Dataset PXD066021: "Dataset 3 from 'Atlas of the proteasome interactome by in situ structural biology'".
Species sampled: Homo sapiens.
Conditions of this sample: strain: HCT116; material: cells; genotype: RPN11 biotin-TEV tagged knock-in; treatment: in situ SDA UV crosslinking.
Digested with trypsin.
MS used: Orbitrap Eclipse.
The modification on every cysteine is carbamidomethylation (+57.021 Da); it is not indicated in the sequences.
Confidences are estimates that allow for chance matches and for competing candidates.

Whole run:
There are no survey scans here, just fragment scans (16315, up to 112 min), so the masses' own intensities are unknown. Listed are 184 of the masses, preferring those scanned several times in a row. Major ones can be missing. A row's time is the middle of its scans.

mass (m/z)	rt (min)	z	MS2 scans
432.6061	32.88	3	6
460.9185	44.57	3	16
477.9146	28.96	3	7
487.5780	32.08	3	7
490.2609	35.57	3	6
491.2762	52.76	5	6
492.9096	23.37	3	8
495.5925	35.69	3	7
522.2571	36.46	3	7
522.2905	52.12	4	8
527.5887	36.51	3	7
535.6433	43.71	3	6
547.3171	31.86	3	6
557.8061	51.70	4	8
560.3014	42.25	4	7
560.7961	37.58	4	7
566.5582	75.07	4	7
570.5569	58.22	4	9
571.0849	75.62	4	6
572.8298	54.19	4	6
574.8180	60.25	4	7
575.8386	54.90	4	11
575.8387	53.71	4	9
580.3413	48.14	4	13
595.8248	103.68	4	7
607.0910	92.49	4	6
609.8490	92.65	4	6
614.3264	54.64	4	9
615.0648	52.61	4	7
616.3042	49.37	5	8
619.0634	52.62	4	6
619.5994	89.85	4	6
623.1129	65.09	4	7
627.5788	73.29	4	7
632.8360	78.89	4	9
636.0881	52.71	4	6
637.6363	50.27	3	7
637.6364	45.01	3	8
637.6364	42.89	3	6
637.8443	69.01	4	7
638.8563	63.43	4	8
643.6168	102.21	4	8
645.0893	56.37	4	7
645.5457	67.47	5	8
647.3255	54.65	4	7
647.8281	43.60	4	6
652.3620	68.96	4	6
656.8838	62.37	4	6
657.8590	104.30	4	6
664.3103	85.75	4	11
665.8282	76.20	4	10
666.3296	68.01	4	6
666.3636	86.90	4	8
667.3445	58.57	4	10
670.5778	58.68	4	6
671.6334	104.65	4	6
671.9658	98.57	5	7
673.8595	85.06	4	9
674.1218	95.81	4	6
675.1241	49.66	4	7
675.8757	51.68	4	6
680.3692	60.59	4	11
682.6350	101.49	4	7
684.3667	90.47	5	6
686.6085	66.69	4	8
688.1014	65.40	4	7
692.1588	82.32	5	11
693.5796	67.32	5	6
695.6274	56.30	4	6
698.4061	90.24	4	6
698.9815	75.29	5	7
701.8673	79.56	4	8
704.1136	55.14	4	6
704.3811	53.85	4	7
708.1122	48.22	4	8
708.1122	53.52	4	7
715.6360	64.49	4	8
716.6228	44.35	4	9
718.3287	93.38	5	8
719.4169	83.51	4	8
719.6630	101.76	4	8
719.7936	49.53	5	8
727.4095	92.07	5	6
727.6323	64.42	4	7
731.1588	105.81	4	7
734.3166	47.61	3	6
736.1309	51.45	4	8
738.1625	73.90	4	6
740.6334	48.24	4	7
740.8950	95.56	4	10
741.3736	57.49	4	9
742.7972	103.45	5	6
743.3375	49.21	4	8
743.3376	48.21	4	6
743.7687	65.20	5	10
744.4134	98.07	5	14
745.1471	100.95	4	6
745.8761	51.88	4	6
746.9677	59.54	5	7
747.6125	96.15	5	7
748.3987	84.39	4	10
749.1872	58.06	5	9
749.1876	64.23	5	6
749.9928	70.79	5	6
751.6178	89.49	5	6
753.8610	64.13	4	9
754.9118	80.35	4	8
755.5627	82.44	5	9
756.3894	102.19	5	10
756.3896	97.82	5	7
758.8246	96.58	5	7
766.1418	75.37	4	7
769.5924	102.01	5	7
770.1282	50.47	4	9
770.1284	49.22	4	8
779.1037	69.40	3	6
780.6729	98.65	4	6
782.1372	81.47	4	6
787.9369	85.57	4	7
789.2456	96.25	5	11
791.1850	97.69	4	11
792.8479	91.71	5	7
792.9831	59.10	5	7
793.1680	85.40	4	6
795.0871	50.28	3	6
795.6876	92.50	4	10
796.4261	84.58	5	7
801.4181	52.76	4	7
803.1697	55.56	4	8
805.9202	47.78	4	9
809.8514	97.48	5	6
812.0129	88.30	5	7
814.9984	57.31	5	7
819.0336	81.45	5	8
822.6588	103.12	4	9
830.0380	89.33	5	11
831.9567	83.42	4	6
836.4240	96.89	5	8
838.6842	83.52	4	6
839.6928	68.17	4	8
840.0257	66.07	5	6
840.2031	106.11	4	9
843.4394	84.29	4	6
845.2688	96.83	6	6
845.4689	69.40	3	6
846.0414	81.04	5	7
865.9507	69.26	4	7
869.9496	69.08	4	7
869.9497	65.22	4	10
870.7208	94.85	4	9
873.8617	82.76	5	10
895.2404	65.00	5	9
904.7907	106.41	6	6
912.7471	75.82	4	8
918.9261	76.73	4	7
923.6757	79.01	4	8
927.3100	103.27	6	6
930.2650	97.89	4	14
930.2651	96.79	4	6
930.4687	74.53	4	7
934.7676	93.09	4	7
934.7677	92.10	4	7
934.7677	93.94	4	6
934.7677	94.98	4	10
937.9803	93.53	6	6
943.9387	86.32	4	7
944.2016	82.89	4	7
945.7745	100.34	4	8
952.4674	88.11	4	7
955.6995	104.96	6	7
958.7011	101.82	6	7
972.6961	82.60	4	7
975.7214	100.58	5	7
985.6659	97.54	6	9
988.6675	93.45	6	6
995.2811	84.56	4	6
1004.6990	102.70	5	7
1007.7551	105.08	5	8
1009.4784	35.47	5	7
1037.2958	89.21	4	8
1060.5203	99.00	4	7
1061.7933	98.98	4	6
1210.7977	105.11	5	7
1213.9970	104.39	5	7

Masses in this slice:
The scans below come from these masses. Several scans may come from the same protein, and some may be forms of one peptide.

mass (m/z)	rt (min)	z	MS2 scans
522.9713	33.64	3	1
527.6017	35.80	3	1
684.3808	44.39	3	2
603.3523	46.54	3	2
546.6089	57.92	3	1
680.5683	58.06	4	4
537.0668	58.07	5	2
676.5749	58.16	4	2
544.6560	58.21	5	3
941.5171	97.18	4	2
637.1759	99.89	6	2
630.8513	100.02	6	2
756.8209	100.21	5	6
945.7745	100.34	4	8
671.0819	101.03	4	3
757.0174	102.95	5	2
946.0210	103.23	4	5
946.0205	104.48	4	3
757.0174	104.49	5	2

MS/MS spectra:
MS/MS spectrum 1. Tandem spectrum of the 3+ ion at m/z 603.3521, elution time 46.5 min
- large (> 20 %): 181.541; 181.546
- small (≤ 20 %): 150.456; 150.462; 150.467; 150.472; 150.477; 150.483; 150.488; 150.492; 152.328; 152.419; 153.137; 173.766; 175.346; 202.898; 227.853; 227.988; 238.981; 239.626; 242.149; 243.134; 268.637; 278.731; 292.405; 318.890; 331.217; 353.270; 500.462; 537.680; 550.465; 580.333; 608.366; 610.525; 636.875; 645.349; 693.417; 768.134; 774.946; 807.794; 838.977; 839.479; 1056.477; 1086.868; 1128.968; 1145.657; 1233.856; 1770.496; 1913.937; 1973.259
Matches:
- VATGKLPINHQIIYQL - strong
Protein: 26S proteasome non-ATPase regulatory subunit 7 (PSMD7, P51665)
Annotated peaks: 580.333 is b11++; 636.875 is b12++; 693.417 is b13++; 774.946 is b14++; 838.977 is b15++; 242.149 is y2-H2O; 243.134 is y2-NH3; 839.479 is b15++ 13C

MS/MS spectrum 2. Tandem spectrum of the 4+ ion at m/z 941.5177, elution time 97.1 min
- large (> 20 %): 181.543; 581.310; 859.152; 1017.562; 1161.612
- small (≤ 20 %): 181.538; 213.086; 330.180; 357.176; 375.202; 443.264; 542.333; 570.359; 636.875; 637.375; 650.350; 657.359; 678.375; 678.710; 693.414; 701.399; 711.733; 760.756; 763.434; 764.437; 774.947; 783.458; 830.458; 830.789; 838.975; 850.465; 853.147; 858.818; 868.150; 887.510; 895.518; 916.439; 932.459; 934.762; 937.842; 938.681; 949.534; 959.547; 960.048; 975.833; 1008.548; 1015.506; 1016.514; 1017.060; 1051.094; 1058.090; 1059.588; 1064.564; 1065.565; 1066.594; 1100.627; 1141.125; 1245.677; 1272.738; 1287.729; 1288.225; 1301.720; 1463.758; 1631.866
Against scan 1, the neutral mass is about 1955.01 Da heavier. Recurring here: that scan's b12++, b13++, b14++ and b15++.
Matches:
- VATGKLPINHQIIYQLQDVFN[Ammonia-loss]LLPDVSLQEFVK - moderate
Protein: 26S proteasome non-ATPase regulatory subunit 7 (PSMD7, P51665), if the peptide is right
Annotated peaks: 650.350 is y5; 763.434 is y6; 850.465 is y7; 949.534 is y8; 1064.564 is y9; 1161.612 is y10; 581.310 is y10++; 1631.866 is y14; 570.359 is b6; 1272.738 is b12; 636.875 is b12++; 693.414 is b13++; 774.947 is b14++; 838.975 is b15++; 895.518 is b16++; 959.547 is b17++; 1017.060 is b18++; 678.375 is b18+++; 1066.594 is b19++; 830.458 is b22+++; 1301.720 is b23++; 868.150 is b23+++; 1008.548 is b18-NH3++; 1058.090 is b19-NH3++; 213.086 is int(PD); 357.176 is int(LQD); 678.710 is b18+++ 13C; 830.789 is b22+++ 13C; 960.048 is b17++ 13C; 1017.562 is b18++ 13C; 1065.565 is y9 13C

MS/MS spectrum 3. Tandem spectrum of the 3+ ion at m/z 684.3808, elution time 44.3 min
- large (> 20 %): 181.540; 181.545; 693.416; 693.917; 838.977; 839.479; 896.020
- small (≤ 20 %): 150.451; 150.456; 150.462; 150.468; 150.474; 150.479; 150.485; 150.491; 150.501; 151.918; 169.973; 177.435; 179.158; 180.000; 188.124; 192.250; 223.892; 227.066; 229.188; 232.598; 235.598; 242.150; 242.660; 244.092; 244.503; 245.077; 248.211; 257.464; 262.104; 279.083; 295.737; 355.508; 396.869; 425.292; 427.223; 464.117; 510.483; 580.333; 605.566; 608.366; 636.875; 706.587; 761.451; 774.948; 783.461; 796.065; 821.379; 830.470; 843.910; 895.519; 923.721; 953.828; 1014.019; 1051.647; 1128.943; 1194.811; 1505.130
Compared with scan 1, this peptide measures about 243.09 Da heavier. Shared peaks include that scan's b11++, b12++, b13++, b14++ and b15++.
Matches:
- VATGKLPINHQIIYQLQD - strong
Protein: 26S proteasome non-ATPase regulatory subunit 7 (PSMD7, P51665)
Annotated peaks: 262.104 is y2; 580.333 is b11++; 636.875 is b12++; 693.416 is b13++; 774.948 is b14++; 838.977 is b15++; 895.519 is b16++; 244.092 is y2-H2O; 245.077 is y2-NH3; 830.470 is b15-NH3++; 693.917 is b13++ 13C; 839.479 is b15++ 13C; 896.020 is b16++ 13C

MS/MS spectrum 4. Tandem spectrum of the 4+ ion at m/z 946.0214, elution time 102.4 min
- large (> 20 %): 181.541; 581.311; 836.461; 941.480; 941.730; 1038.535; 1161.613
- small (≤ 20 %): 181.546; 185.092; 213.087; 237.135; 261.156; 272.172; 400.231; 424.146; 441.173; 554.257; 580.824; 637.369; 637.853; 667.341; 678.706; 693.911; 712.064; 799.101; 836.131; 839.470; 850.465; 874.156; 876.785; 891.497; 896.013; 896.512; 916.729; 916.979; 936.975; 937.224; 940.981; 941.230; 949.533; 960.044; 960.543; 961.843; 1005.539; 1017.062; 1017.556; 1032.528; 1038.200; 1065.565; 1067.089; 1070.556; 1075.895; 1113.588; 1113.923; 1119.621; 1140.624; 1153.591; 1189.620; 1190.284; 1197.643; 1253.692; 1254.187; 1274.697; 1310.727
Matches:
- VATGKLPIN[Deamidated]HQIIYQLQDVFNLLPDVSLQEFVK - weak
- VATGKLPINHQ[Deamidated]IIYQLQDVFNLLPDVSLQEFVK - very weak
Protein: 26S proteasome non-ATPase regulatory subunit 7 (PSMD7, P51665)
Annotated peaks, taking the likeliest candidate: 850.465 is y7; 949.533 is y8; 1161.613 is y10; 581.311 is y10++; 1274.697 is y11; 637.853 is y11++; 580.824 is b11++; 637.369 is b12++; 693.911 is b13++; 839.470 is b15++; 896.013 is b16++; 960.044 is b17++; 1017.556 is b18++; 678.706 is b18+++; 1067.089 is b19++; 1140.624 is b20++; 1197.643 is b21++; 1254.187 is b22++; 836.461 is b22+++; 1310.727 is b23++; 874.156 is b23+++; 1189.620 is y20-NH3++; 185.092 is int(PD-CO); 213.087 is int(PD); 896.512 is b16++ 13C; 960.543 is b17++ 13C

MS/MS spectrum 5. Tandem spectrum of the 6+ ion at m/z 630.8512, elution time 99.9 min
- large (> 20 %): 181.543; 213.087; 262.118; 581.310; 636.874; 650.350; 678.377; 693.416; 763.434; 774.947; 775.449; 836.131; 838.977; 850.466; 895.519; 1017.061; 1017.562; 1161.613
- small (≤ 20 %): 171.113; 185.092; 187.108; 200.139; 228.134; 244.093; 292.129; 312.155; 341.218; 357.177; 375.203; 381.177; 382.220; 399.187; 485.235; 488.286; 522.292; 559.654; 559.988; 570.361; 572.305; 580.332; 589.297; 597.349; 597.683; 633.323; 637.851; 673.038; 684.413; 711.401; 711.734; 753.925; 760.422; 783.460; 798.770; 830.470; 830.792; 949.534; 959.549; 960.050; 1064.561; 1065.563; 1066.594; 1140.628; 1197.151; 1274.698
Against scan 3, this peptide measures about 1728.94 Da heavier. Recurring here: that scan's b11++, b12++, b13++, b14++, b15++ and b16++.
Matches:
- VATGKLPINHQIIYQLQDVFNLLPDVSLQEFVK - very strong
Protein: 26S proteasome non-ATPase regulatory subunit 7 (PSMD7, P51665)
Annotated peaks: 522.292 is y4; 650.350 is y5; 763.434 is y6; 382.220 is y6++; 850.466 is y7; 949.534 is y8; 1064.561 is y9; 1161.613 is y10; 581.310 is y10++; 1274.698 is y11; 637.851 is y11++; 171.113 is b2; 570.361 is b6; 580.332 is b11++; 636.874 is b12++; 693.416 is b13++; 774.947 is b14++; 838.977 is b15++; 559.654 is b15+++; 895.519 is b16++; 597.349 is b16+++; 959.549 is b17++; 1017.061 is b18++; 678.377 is b18+++; 1066.594 is b19++; 711.401 is b19+++; 760.422 is b20+++; 1197.151 is b21++; 836.131 is b22+++; 633.323 is y5-NH3; 572.305 is y10-H2O++; 684.413 is b13-H2O++; 830.470 is b15-NH3++; 185.092 is int(PD-CO); 187.108 is int(VS); 200.139 is int(IN-CO); 213.087 is int(PD); 228.134 is int(IN); 244.093 is int(QD); 262.118 is int(FN); 292.129 is int(YQ); 312.155 is int(PDV); 341.218 is int(NLL); 357.177 is int(LQD); 375.203 is int(FNL); 399.187 is int(PDVS); 485.235 is int(QLQD); 488.286 is int(FNLL); 559.988 is b15+++ 13C; 597.683 is b16+++ 13C; 711.734 is b19+++ 13C; 775.449 is b14++ 13C; 960.050 is b17++ 13C; 1017.562 is b18++ 13C; 1065.563 is y9 13C

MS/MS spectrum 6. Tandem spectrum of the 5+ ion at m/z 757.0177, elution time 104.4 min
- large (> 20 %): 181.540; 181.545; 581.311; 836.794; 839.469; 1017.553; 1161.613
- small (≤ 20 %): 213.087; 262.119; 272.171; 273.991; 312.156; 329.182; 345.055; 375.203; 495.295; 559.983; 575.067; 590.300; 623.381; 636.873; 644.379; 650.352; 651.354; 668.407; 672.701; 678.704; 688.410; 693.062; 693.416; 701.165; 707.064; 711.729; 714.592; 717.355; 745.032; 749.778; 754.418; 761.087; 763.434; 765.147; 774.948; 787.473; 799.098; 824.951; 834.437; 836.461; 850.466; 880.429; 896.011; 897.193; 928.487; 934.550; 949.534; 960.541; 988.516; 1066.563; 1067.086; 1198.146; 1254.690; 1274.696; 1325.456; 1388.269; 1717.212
Compared with scan 5, the neutral mass is about 0.99 Da heavier. Shared peaks include that scan's b14++, y5, y6, y7, y8, y10, y10++ and y11. Moved by the same mass, divided by the ion's charge: that scan's b15++ to 839.469, b15+++ to 559.983, b16++ to 896.011, b18++ to 1017.553, b18+++ to 678.704.
Matches:
- VATGKLPINHQIIYQ[Deamidated]LQDVFNLLPDVSLQEFVK - strong
Protein: 26S proteasome non-ATPase regulatory subunit 7 (PSMD7, P51665)
Annotated peaks: 650.352 is y5; 763.434 is y6; 850.466 is y7; 949.534 is y8; 1161.613 is y10; 581.311 is y10++; 1274.696 is y11; 824.951 is y14++; 329.182 is b4; 636.873 is b12++; 693.416 is b13++; 774.948 is b14++; 839.469 is b15++; 559.983 is b15+++; 896.011 is b16++; 1017.553 is b18++; 678.704 is b18+++; 1067.086 is b19++; 711.729 is b19+++; 836.461 is b22+++; 213.087 is int(PD); 262.119 is int(FN); 312.156 is int(PDV); 375.203 is int(FNL); 590.300 is int(PINHQ); 836.794 is b22+++ 13C

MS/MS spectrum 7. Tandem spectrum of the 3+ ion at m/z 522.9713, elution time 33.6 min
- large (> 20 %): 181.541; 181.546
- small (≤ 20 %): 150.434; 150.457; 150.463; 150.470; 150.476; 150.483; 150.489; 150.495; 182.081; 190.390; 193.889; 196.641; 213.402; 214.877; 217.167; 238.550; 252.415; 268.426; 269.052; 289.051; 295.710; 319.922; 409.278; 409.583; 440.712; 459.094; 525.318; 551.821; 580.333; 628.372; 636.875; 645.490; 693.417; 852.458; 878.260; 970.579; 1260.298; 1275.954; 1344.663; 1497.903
Compared with scan 1, this peptide measures about 241.14 Da lighter. Shared peaks include scan 1's b11++, b12++ and b13++.
Matches:
- VATGKLPINHQIIY - weak
Protein: 26S proteasome non-ATPase regulatory subunit 7 (PSMD7, P51665), if the peptide is right
Annotated peaks: 182.081 is y1; 580.333 is b11++; 636.875 is b12++; 693.417 is b13++; 628.372 is b12-NH3++

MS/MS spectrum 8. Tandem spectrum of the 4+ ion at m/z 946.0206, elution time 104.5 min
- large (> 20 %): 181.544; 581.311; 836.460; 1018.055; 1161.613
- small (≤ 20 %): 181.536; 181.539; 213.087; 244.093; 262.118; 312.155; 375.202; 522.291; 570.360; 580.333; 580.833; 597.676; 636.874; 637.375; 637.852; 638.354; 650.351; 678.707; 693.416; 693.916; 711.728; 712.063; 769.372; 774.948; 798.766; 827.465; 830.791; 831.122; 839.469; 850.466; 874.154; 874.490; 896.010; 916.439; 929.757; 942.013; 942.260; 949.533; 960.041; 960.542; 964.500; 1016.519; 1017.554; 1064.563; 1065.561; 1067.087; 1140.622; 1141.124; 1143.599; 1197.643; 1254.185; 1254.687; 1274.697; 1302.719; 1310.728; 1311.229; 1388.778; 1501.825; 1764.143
The same neutral mass as scan 6, at another charge and at about the same time. Shared peaks include that scan's b19+++, b22+++, y5, y7, y8, y10, y10++ and y11.
Matches:
- VATGKLPINHQIIYQ[Deamidated]LQDVFNLLPDVSLQEFVK - very strong
Protein: 26S proteasome non-ATPase regulatory subunit 7 (PSMD7, P51665)
Annotated peaks: 522.291 is y4; 650.351 is y5; 850.466 is y7; 949.533 is y8; 1064.563 is y9; 1161.613 is y10; 581.311 is y10++; 1274.697 is y11; 637.852 is y11++; 1501.825 is y13; 874.490 is y15++; 570.360 is b6; 580.333 is b11++; 636.874 is b12++; 693.416 is b13++; 774.948 is b14++; 839.469 is b15++; 896.010 is b16++; 597.676 is b16+++; 960.041 is b17++; 1017.554 is b18++; 678.707 is b18+++; 1067.087 is b19++; 711.728 is b19+++; 1140.622 is b20++; 1197.643 is b21++; 798.766 is b21+++; 1254.185 is b22++; 836.460 is b22+++; 1310.728 is b23++; 874.154 is b23+++; 1143.599 is y10-H2O; 213.087 is int(PD); 244.093 is int(QD); 262.118 is int(FN); 312.155 is int(PDV); 375.202 is int(FNL); 580.833 is b11++ 13C; 638.354 is y11++ 13C; 693.916 is b13++ 13C; 712.063 is b19+++ 13C; 960.542 is b17++ 13C; 1018.055 is b18++ 13C; 1141.124 is b20++ 13C; 1254.687 is b22++ 13C; 1311.229 is b23++ 13C

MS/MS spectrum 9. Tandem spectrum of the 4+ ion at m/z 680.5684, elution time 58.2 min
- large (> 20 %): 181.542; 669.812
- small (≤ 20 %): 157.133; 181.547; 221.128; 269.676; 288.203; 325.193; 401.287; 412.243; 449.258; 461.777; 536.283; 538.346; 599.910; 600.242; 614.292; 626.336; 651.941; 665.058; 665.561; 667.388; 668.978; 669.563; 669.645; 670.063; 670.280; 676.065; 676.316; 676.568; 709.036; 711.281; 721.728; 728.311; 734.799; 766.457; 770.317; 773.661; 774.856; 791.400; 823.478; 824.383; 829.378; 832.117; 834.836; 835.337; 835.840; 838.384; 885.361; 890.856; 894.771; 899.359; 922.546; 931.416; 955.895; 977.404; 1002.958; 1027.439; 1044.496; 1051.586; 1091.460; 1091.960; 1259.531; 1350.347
Matches:
- TFEHVTSEIGAEEAEEVGVEHLLR plus a calcium ion in place of two protons (+37.947 Da), site not determined - strong
Protein: 26S proteasome non-ATPase regulatory subunit 7 (PSMD7, P51665)
Annotated peaks: 288.203 is y2; 401.287 is y3; 538.346 is y4; 269.676 is y4++; 667.388 is y5; 766.457 is y6; 823.478 is y7; 412.243 is y7++; 922.546 is y8; 461.777 is y8++; 1051.586 is y9; 626.336 is y11++; 838.384 is y15++; 1002.958 is y18++; 668.978 is y18+++; 824.383 is y22+++; 614.292 is b5; 931.416 is b8; 1044.496 is b9; 670.280 is b12++; 734.799 is b13++; 770.317 is b14++; 834.836 is b15++; 899.359 is b16++; 977.404 is b18++; 1091.460 is b20++; 773.661 is b21+++; 325.193 is y5-H2O++; 829.378 is y15-H2O++; 221.128 is a2; 676.065 is precursor-H2O++++; 676.316 is precursor-NH3++++; 676.568 is precursor-NH3++++ 13C; 835.337 is b15++ 13C; 835.840 is b15++ 13C2; 1091.960 is b20++ 13C

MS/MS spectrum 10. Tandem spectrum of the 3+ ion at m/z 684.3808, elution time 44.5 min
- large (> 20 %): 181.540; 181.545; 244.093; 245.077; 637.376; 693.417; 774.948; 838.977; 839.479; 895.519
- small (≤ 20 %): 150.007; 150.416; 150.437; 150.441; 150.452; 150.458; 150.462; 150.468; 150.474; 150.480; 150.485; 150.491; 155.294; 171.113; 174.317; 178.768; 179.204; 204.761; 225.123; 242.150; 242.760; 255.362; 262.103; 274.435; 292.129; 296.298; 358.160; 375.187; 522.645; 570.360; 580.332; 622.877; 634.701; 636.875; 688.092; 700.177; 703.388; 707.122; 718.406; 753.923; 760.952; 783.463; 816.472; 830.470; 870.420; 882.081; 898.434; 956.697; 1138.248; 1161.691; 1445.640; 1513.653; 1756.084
Same precursor as scan 3 and at about the same time. Recurring here: that scan's b11++, b12++, b13++, b14++, b15++, b16++ and y2.
Matches:
- VATGKLPINHQIIYQLQD - strong
Protein: 26S proteasome non-ATPase regulatory subunit 7 (PSMD7, P51665)
Annotated peaks: 262.103 is y2; 375.187 is y3; 171.113 is b2; 570.360 is b6; 580.332 is b11++; 636.875 is b12++; 693.417 is b13++; 774.948 is b14++; 838.977 is b15++; 895.519 is b16++; 244.093 is y2-H2O; 245.077 is y2-NH3; 358.160 is y3-NH3; 830.470 is b15-NH3++; 703.388 is int(PINHQI); 637.376 is b12++ 13C; 839.479 is b15++ 13C

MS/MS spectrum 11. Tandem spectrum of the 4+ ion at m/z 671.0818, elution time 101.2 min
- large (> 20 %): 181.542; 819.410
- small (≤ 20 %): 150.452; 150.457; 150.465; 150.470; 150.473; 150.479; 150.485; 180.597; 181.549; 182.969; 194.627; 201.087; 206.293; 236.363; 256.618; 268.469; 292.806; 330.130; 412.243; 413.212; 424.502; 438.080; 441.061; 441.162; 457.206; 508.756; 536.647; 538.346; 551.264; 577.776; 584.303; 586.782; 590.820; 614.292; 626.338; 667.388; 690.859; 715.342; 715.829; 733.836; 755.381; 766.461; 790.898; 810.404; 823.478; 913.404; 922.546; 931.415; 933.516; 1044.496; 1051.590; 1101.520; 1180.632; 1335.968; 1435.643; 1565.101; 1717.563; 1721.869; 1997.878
Relative to scan 9, this peptide measures about 37.95 Da lighter. The peaks in common include scan 9's y4, y5, y6, y7, y7++, y8, y9 and y11++. Shifted by that mass, divided by the ion's charge: that scan's b13++ to 715.829, y15++ to 819.410.
Matches:
- TFEHVTSEIGAEEAEEVGVEHLLR - very strong
Protein: 26S proteasome non-ATPase regulatory subunit 7 (PSMD7, P51665)
Annotated peaks: 538.346 is y4; 667.388 is y5; 766.461 is y6; 823.478 is y7; 412.243 is y7++; 922.546 is y8; 1051.590 is y9; 1180.632 is y10; 590.820 is y10++; 626.338 is y11++; 690.859 is y12++; 755.381 is y13++; 790.898 is y14++; 819.410 is y15++; 584.303 is y16+++; 614.292 is b5; 715.342 is b6; 931.415 is b8; 1044.496 is b9; 1101.520 is b10; 551.264 is b10++; 586.782 is b11++; 715.829 is b13++; 810.404 is y15-H2O++; 913.404 is b8-H2O; 457.206 is b8-H2O++; 577.776 is b11-H2O++; 201.087 is int(AE); 330.130 is int(AEE)

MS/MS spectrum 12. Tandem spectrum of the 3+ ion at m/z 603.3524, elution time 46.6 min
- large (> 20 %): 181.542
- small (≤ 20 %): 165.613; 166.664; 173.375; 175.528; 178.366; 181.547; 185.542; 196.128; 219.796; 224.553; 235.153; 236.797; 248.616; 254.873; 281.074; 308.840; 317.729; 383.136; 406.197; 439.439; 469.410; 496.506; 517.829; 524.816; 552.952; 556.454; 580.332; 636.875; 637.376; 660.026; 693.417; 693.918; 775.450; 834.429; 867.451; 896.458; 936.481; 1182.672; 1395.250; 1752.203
The same precursor as scan 1 and at about the same time. The peaks in common include that scan's b11++, b12++ and b13++.
Matches:
- VATGKLPINHQIIYQL - weak
Protein: 26S proteasome non-ATPase regulatory subunit 7 (PSMD7, P51665), if the peptide is right
Annotated peaks: 580.332 is b11++; 636.875 is b12++; 693.417 is b13++; 406.197 is y3-NH3; 693.918 is b13++ 13C

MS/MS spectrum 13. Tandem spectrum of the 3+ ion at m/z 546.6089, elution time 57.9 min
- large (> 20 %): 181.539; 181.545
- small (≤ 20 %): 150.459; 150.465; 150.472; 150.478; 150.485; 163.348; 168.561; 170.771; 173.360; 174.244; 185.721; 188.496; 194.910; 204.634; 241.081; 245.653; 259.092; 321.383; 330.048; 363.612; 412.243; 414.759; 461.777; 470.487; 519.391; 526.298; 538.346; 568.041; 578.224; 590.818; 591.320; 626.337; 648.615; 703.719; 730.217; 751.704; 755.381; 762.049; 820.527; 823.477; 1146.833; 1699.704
Against scan 11, this peptide measures about 1043.49 Da lighter. Shared peaks include that scan's y4, y7, y7++, y10++, y11++ and y13++.
Matches:
- GAEEAEEVGVEHLLR - very strong
Protein: 26S proteasome non-ATPase regulatory subunit 7 (PSMD7, P51665)
Annotated peaks: 538.346 is y4; 823.477 is y7; 412.243 is y7++; 461.777 is y8++; 526.298 is y9++; 590.818 is y10++; 626.337 is y11++; 755.381 is y13++; 591.320 is y10++ 13C

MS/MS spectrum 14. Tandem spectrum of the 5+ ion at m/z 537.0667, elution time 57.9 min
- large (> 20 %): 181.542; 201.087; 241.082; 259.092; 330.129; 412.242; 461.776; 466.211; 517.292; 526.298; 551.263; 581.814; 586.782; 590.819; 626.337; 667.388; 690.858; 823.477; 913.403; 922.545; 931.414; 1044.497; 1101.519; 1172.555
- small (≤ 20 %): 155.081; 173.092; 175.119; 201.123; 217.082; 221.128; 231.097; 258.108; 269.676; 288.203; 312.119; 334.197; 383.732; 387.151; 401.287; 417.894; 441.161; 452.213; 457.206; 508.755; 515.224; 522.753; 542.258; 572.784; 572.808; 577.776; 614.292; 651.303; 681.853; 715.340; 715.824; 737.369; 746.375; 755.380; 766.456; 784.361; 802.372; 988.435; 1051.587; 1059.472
The same neutral mass as scan 11, at another charge, but 43 min earlier. Recurring here: that scan's y7, y7++, y8, y9, y10++, y11++, y12++ and y13++.
Matches:
- TFEHVTSEIGAEEAEEVGVEHLLR - very strong
Protein: 26S proteasome non-ATPase regulatory subunit 7 (PSMD7, P51665)
Annotated peaks: 175.119 is y1; 288.203 is y2; 401.287 is y3; 269.676 is y4++; 667.388 is y5; 334.197 is y5++; 766.456 is y6; 383.732 is y6++; 823.477 is y7; 412.242 is y7++; 922.545 is y8; 461.776 is y8++; 1051.587 is y9; 526.298 is y9++; 590.819 is y10++; 626.337 is y11++; 417.894 is y11+++; 690.858 is y12++; 755.380 is y13++; 515.224 is b4; 614.292 is b5; 715.340 is b6; 802.372 is b7; 931.414 is b8; 466.211 is b8++; 1044.497 is b9; 522.753 is b9++; 1101.519 is b10; 551.263 is b10++; 1172.555 is b11; 586.782 is b11++; 651.303 is b12++; 715.824 is b13++; 517.292 is y9-H2O++; 581.814 is y10-H2O++; 681.853 is y12-H2O++; 746.375 is y13-H2O++; 784.361 is b7-H2O; 913.403 is b8-H2O; 457.206 is b8-H2O++; 542.258 is b10-H2O++; 577.776 is b11-H2O++; 221.128 is a2; 173.092 is int(AE-CO); 201.087 is int(AE); 201.123 is int(VT); 217.082 is int(SE); 231.097 is int(EE-CO); 241.082 is int(EE-H2O); 258.108 is int(GAE); 259.092 is int(EE); 312.119 is int(AEE-H2O); 330.129 is int(AEE); 387.151 is int(GAEE)

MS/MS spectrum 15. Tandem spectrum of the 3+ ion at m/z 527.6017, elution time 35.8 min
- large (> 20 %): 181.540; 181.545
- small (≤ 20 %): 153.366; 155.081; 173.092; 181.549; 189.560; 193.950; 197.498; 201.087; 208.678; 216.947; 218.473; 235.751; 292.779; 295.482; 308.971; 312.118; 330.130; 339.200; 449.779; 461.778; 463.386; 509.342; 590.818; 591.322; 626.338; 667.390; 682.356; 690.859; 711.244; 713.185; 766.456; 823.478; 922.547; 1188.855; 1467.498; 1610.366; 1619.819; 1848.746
Relative to scan 13, the neutral mass is about 57.02 Da lighter. Recurring here: scan 13's y7, y8++, y10++ and y11++.
Matches:
- AEEAEEVGVEHLLR - very strong
Protein: 26S proteasome non-ATPase regulatory subunit 7 (PSMD7, P51665)
Annotated peaks: 667.390 is y5; 766.456 is y6; 823.478 is y7; 922.547 is y8; 461.778 is y8++; 590.818 is y10++; 626.338 is y11++; 690.859 is y12++; 201.087 is b2; 330.130 is b3; 312.118 is b3-H2O; 173.092 is a2; 591.322 is y10++ 13C

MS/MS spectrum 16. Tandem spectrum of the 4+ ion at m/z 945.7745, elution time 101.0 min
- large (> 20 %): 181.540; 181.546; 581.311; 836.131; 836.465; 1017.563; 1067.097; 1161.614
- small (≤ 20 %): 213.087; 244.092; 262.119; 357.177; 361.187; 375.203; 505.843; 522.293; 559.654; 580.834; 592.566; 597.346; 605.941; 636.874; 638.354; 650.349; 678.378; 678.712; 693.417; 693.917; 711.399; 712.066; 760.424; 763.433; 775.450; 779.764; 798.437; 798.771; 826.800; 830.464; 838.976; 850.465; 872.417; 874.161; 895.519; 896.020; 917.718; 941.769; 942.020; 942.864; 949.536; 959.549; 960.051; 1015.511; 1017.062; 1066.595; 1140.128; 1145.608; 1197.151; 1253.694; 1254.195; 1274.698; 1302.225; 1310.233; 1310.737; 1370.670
Same neutral mass as scan 5, in a different charge state. Shared peaks include that scan's y4, y5, y6, y7, y8, y10, y10++ and y11.
Matches:
- VATGKLPINHQIIYQLQDVFNLLPDVSLQEFVK - very strong
Protein: 26S proteasome non-ATPase regulatory subunit 7 (PSMD7, P51665)
Annotated peaks: 522.293 is y4; 650.349 is y5; 763.433 is y6; 850.465 is y7; 949.536 is y8; 1161.614 is y10; 581.311 is y10++; 1274.698 is y11; 636.874 is b12++; 693.417 is b13++; 838.976 is b15++; 559.654 is b15+++; 895.519 is b16++; 597.346 is b16+++; 959.549 is b17++; 1017.062 is b18++; 678.378 is b18+++; 1066.595 is b19++; 711.399 is b19+++; 1140.128 is b20++; 760.424 is b20+++; 1197.151 is b21++; 798.437 is b21+++; 1253.694 is b22++; 836.131 is b22+++; 1310.233 is b23++; 830.464 is b15-NH3++; 213.087 is int(PD); 244.092 is int(QD); 262.119 is int(FN); 357.177 is int(LQD); 361.187 is int(VFN); 375.203 is int(FNL); 693.917 is b13++ 13C; 836.465 is b22+++ 13C; 896.020 is b16++ 13C; 960.051 is b17++ 13C; 1017.563 is b18++ 13C; 1067.097 is b19++ 13C; 1254.195 is b22++ 13C; 1310.737 is b23++ 13C

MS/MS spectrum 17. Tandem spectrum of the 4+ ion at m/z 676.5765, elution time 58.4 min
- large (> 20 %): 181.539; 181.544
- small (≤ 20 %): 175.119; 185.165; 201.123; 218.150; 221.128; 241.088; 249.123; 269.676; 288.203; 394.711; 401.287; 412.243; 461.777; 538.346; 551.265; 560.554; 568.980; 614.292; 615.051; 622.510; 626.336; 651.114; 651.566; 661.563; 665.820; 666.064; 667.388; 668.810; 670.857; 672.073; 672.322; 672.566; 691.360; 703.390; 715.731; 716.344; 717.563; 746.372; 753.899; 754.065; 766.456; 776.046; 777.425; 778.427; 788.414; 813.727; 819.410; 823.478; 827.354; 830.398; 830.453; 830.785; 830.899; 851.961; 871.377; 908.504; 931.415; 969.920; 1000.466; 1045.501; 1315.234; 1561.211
Relative to scan 11, this peptide measures about 21.98 Da heavier. The peaks in common include scan 11's b8, b10++, y4, y5, y6, y7, y7++ and y11++. Shifted by that mass, divided by the ion's charge: scan 11's y15++ to 830.398.
Matches:
- TFEHVTSEIGAEEAEEVGVEHLLR with a sodium ion in place of a proton (+21.982 Da) (unlocalised) - strong
Protein: 26S proteasome non-ATPase regulatory subunit 7 (PSMD7, P51665)
Annotated peaks: 175.119 is y1; 288.203 is y2; 401.287 is y3; 538.346 is y4; 269.676 is y4++; 667.388 is y5; 766.456 is y6; 823.478 is y7; 412.243 is y7++; 461.777 is y8++; 626.336 is y11++; 830.398 is y15++; 1045.501 is y19++; 776.046 is y21+++; 249.123 is b2; 614.292 is b5; 931.415 is b8; 551.265 is b10++; 221.128 is a2; 672.073 is precursor-H2O++++; 672.322 is precursor-NH3++++

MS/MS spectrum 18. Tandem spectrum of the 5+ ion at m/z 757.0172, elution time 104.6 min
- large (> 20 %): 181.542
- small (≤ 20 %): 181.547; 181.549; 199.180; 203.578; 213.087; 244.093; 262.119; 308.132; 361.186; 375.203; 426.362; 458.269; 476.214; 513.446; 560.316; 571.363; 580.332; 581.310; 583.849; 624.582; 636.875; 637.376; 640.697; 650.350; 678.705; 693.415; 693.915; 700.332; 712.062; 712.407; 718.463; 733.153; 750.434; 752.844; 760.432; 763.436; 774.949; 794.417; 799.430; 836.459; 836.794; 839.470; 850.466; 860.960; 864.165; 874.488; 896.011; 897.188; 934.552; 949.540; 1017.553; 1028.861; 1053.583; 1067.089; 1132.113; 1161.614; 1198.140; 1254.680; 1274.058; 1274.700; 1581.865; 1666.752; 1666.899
The same precursor as scan 6 and at about the same time. Shared peaks include that scan's b22+++, y5, y6, y7, y8, y10, y10++ and y11.
Matches:
- VATGKLPINHQIIYQ[Deamidated]LQDVFNLLPDVSLQEFVK - strong
Protein: 26S proteasome non-ATPase regulatory subunit 7 (PSMD7, P51665)
Annotated peaks: 650.350 is y5; 763.436 is y6; 850.466 is y7; 949.540 is y8; 1161.614 is y10; 581.310 is y10++; 1274.700 is y11; 874.488 is y15++; 580.332 is b11++; 636.875 is b12++; 693.415 is b13++; 774.949 is b14++; 839.470 is b15++; 896.011 is b16++; 1017.553 is b18++; 678.705 is b18+++; 1067.089 is b19++; 836.459 is b22+++; 1132.113 is b20-NH3++; 361.186 is int(VFN); 375.203 is int(FNL); 476.214 is int(DVFN); 637.376 is b12++ 13C; 693.915 is b13++ 13C; 836.794 is b22+++ 13C

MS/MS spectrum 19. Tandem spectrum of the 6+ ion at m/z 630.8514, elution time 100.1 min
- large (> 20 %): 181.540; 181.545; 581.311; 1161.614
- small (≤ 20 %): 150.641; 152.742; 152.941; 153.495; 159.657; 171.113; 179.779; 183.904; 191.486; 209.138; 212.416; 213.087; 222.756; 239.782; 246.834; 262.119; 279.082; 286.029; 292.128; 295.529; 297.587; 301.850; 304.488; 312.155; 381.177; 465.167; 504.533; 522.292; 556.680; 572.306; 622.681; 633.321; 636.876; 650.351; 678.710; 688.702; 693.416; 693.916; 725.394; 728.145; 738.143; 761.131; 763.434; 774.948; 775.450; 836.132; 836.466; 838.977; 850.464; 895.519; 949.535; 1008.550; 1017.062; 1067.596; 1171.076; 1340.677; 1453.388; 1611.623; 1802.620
The same precursor as scan 5 and at about the same time. Recurring here: that scan's b22+++, y4, y5, y6, y7, y8, y10 and y10++.
Matches:
- VATGKLPINHQIIYQLQDVFNLLPDVSLQEFVK - strong
Protein: 26S proteasome non-ATPase regulatory subunit 7 (PSMD7, P51665)
Annotated peaks: 522.292 is y4; 650.351 is y5; 763.434 is y6; 850.464 is y7; 949.535 is y8; 1161.614 is y10; 581.311 is y10++; 171.113 is b2; 636.876 is b12++; 693.416 is b13++; 774.948 is b14++; 838.977 is b15++; 895.519 is b16++; 1017.062 is b18++; 836.132 is b22+++; 633.321 is y5-NH3; 572.306 is y10-H2O++; 1008.550 is b18-NH3++; 312.155 is int(PDV); 693.916 is b13++ 13C; 775.450 is b14++ 13C; 836.466 is b22+++ 13C

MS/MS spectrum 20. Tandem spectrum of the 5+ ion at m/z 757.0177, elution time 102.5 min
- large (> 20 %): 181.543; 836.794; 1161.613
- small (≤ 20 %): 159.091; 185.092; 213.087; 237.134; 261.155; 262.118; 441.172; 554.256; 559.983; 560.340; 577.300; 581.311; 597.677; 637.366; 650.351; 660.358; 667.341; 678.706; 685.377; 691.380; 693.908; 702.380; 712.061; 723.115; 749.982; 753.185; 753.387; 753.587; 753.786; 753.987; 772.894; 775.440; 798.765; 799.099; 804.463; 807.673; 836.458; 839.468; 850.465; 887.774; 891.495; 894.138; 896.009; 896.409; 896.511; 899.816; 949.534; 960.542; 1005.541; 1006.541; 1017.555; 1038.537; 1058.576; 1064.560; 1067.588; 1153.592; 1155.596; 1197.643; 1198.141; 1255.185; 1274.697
Matches:
- VATGKLPIN[Deamidated]HQIIYQLQDVFNLLPDVSLQEFVK - weak
- VATGKLPINHQ[Deamidated]IIYQLQDVFNLLPDVSLQEFVK - weak
Protein: 26S proteasome non-ATPase regulatory subunit 7 (PSMD7, P51665), if the peptide is right
Annotated peaks, taking the likeliest candidate: 650.351 is y5; 850.465 is y7; 949.534 is y8; 1064.560 is y9; 1161.613 is y10; 581.311 is y10++; 1274.697 is y11; 637.366 is b12++; 693.908 is b13++; 775.440 is b14++; 839.468 is b15++; 559.983 is b15+++; 896.009 is b16++; 597.677 is b16+++; 1017.555 is b18++; 678.706 is b18+++; 1197.643 is b21++; 798.765 is b21+++; 836.458 is b22+++; 1058.576 is b19-NH3++; 799.099 is b21+++ 13C; 836.794 is b22+++ 13C; 896.511 is b16++ 13C; 1198.141 is b21++ 13C

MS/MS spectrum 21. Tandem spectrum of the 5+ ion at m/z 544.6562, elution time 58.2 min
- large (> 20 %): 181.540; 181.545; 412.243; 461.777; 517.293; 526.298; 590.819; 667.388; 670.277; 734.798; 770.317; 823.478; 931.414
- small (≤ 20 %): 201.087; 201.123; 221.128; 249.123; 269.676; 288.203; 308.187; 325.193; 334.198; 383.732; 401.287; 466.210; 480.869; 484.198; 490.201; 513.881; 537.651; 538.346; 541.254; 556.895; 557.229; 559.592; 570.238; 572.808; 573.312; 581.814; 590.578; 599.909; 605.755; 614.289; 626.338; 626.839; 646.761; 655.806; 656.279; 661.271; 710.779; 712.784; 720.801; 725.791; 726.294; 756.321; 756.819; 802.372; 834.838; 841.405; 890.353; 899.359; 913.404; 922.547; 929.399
The same neutral mass and time as scan 9, whose y4, y4++, y5, y7, y7++, y8, y8++ and y11++ recur. So this is probably the same peptide, though this scan can't settle it alone.
Matches: none found

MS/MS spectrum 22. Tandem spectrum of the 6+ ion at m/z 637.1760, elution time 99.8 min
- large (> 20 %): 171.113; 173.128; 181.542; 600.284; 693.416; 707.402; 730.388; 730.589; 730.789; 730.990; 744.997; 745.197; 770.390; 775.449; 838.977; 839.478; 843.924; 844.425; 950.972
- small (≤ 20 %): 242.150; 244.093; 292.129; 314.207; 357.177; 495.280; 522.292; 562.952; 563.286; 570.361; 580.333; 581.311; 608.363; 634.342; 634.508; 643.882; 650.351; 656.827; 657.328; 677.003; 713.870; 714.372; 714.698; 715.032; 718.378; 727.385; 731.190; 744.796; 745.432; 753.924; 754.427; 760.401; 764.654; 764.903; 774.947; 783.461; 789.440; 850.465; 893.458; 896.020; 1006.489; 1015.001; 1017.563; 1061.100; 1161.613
Compared with scan 16, the neutral mass is about 37.94 Da heavier. Recurring here: that scan's b13++, b15++, y4, y5 and y7. Moved by the same mass, divided by the ion's charge: that scan's y10++ to 600.284.
Matches:
- VATGKLPINHQIIYQLQDVFNLLPDVSLQEFVK and a calcium ion in place of two protons (+37.947 Da), position not fixed by the fragments - strong
Protein: 26S proteasome non-ATPase regulatory subunit 7 (PSMD7, P51665)
Annotated peaks: 522.292 is y4; 650.351 is y5; 850.465 is y7; 600.284 is y10++; 656.827 is y11++; 770.390 is y13++; 843.924 is y14++; 893.458 is y15++; 950.972 is y16++; 1015.001 is y17++; 171.113 is b2; 570.361 is b6; 580.333 is b11++; 693.416 is b13++; 774.947 is b14++; 838.977 is b15++; 1006.489 is y17-NH3++; 634.342 is precursor-NH3^6; 357.177 is int(LQD); 634.508 is precursor-NH3^6 13C; 657.328 is y11++ 13C; 775.449 is b14++ 13C; 839.478 is b15++ 13C; 844.425 is y14++ 13C

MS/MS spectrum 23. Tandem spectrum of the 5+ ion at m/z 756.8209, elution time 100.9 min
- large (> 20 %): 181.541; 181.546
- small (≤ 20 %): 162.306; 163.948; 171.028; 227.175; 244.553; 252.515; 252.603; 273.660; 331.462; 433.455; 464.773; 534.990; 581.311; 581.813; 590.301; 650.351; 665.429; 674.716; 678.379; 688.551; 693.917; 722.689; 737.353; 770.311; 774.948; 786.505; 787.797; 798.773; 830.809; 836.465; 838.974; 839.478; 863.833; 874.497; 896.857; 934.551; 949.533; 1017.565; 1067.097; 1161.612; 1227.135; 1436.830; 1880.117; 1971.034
The same neutral mass as scan 16, at another charge and at about the same time. Shared peaks include scan 16's b15++, b18+++, y5, y8, y10 and y10++.
Matches:
- VATGKLPINHQIIYQLQDVFNLLPDVSLQEFVK - weak
Protein: 26S proteasome non-ATPase regulatory subunit 7 (PSMD7, P51665), if the peptide is right
Annotated peaks: 650.351 is y5; 949.533 is y8; 1161.612 is y10; 581.311 is y10++; 774.948 is b14++; 838.974 is b15++; 678.379 is b18+++; 581.813 is y10++ 13C; 839.478 is b15++ 13C

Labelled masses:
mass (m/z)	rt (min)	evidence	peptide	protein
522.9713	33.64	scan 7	VATGKLPINHQIIY (uncertain)	PSMD7, if the peptide is right
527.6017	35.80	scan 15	AEEAEEVGVEHLLR	PSMD7
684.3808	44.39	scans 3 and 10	VATGKLPINHQIIYQLQD	PSMD7
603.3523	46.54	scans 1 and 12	VATGKLPINHQIIYQL	PSMD7
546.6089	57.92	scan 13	GAEEAEEVGVEHLLR	PSMD7
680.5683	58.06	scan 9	TFEHVTSEIGAEEAEEVGVEHLLR with a calcium ion in place of two protons (+37.947 Da); the site is not settled	PSMD7
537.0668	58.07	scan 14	TFEHVTSEIGAEEAEEVGVEHLLR	PSMD7
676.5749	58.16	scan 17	TFEHVTSEIGAEEAEEVGVEHLLR + a sodium ion in place of a proton (+21.982 Da) (site open)	PSMD7
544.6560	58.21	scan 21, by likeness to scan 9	TFEHVTSEIGAEEAEEVGVEHLLR with a calcium ion in place of two protons (+37.947 Da) (unlocalised)	PSMD7
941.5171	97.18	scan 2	VATGKLPINHQIIYQLQDVFN[Ammonia-loss]LLPDVSLQEFVK (uncertain)	PSMD7, if the peptide is right
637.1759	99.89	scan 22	VATGKLPINHQIIYQLQDVFNLLPDVSLQEFVK plus a calcium ion in place of two protons (+37.947 Da), site not determined	PSMD7
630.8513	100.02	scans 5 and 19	VATGKLPINHQIIYQLQDVFNLLPDVSLQEFVK	PSMD7
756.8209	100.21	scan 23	VATGKLPINHQIIYQLQDVFNLLPDVSLQEFVK (uncertain)	PSMD7, if the peptide is right
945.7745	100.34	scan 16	VATGKLPINHQIIYQLQDVFNLLPDVSLQEFVK	PSMD7
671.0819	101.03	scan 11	TFEHVTSEIGAEEAEEVGVEHLLR	PSMD7
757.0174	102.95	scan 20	VATGKLPIN[Deamidated]HQIIYQLQDVFNLLPDVSLQEFVK (only a guess)	PSMD7, if the peptide is right
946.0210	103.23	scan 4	VATGKLPIN[Deamidated]HQIIYQLQDVFNLLPDVSLQEFVK (site uncertain)	PSMD7
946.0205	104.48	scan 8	VATGKLPINHQIIYQ[Deamidated]LQDVFNLLPDVSLQEFVK	PSMD7
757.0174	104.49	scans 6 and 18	VATGKLPINHQIIYQ[Deamidated]LQDVFNLLPDVSLQEFVK	PSMD7

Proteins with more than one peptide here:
- Scans 1, 3, 4, 5, 6, 8, 9, 10, 11, 13, 14, 15, 16, 17, 18, 19 and 22: 6 peptides of 26S proteasome non-ATPase regulatory subunit 7 (PSMD7, P51665). These scans cover residues 154-177 and 215-247 of its 324 residues. Scans 2, 7, 12, 20 and 23 may belong here too.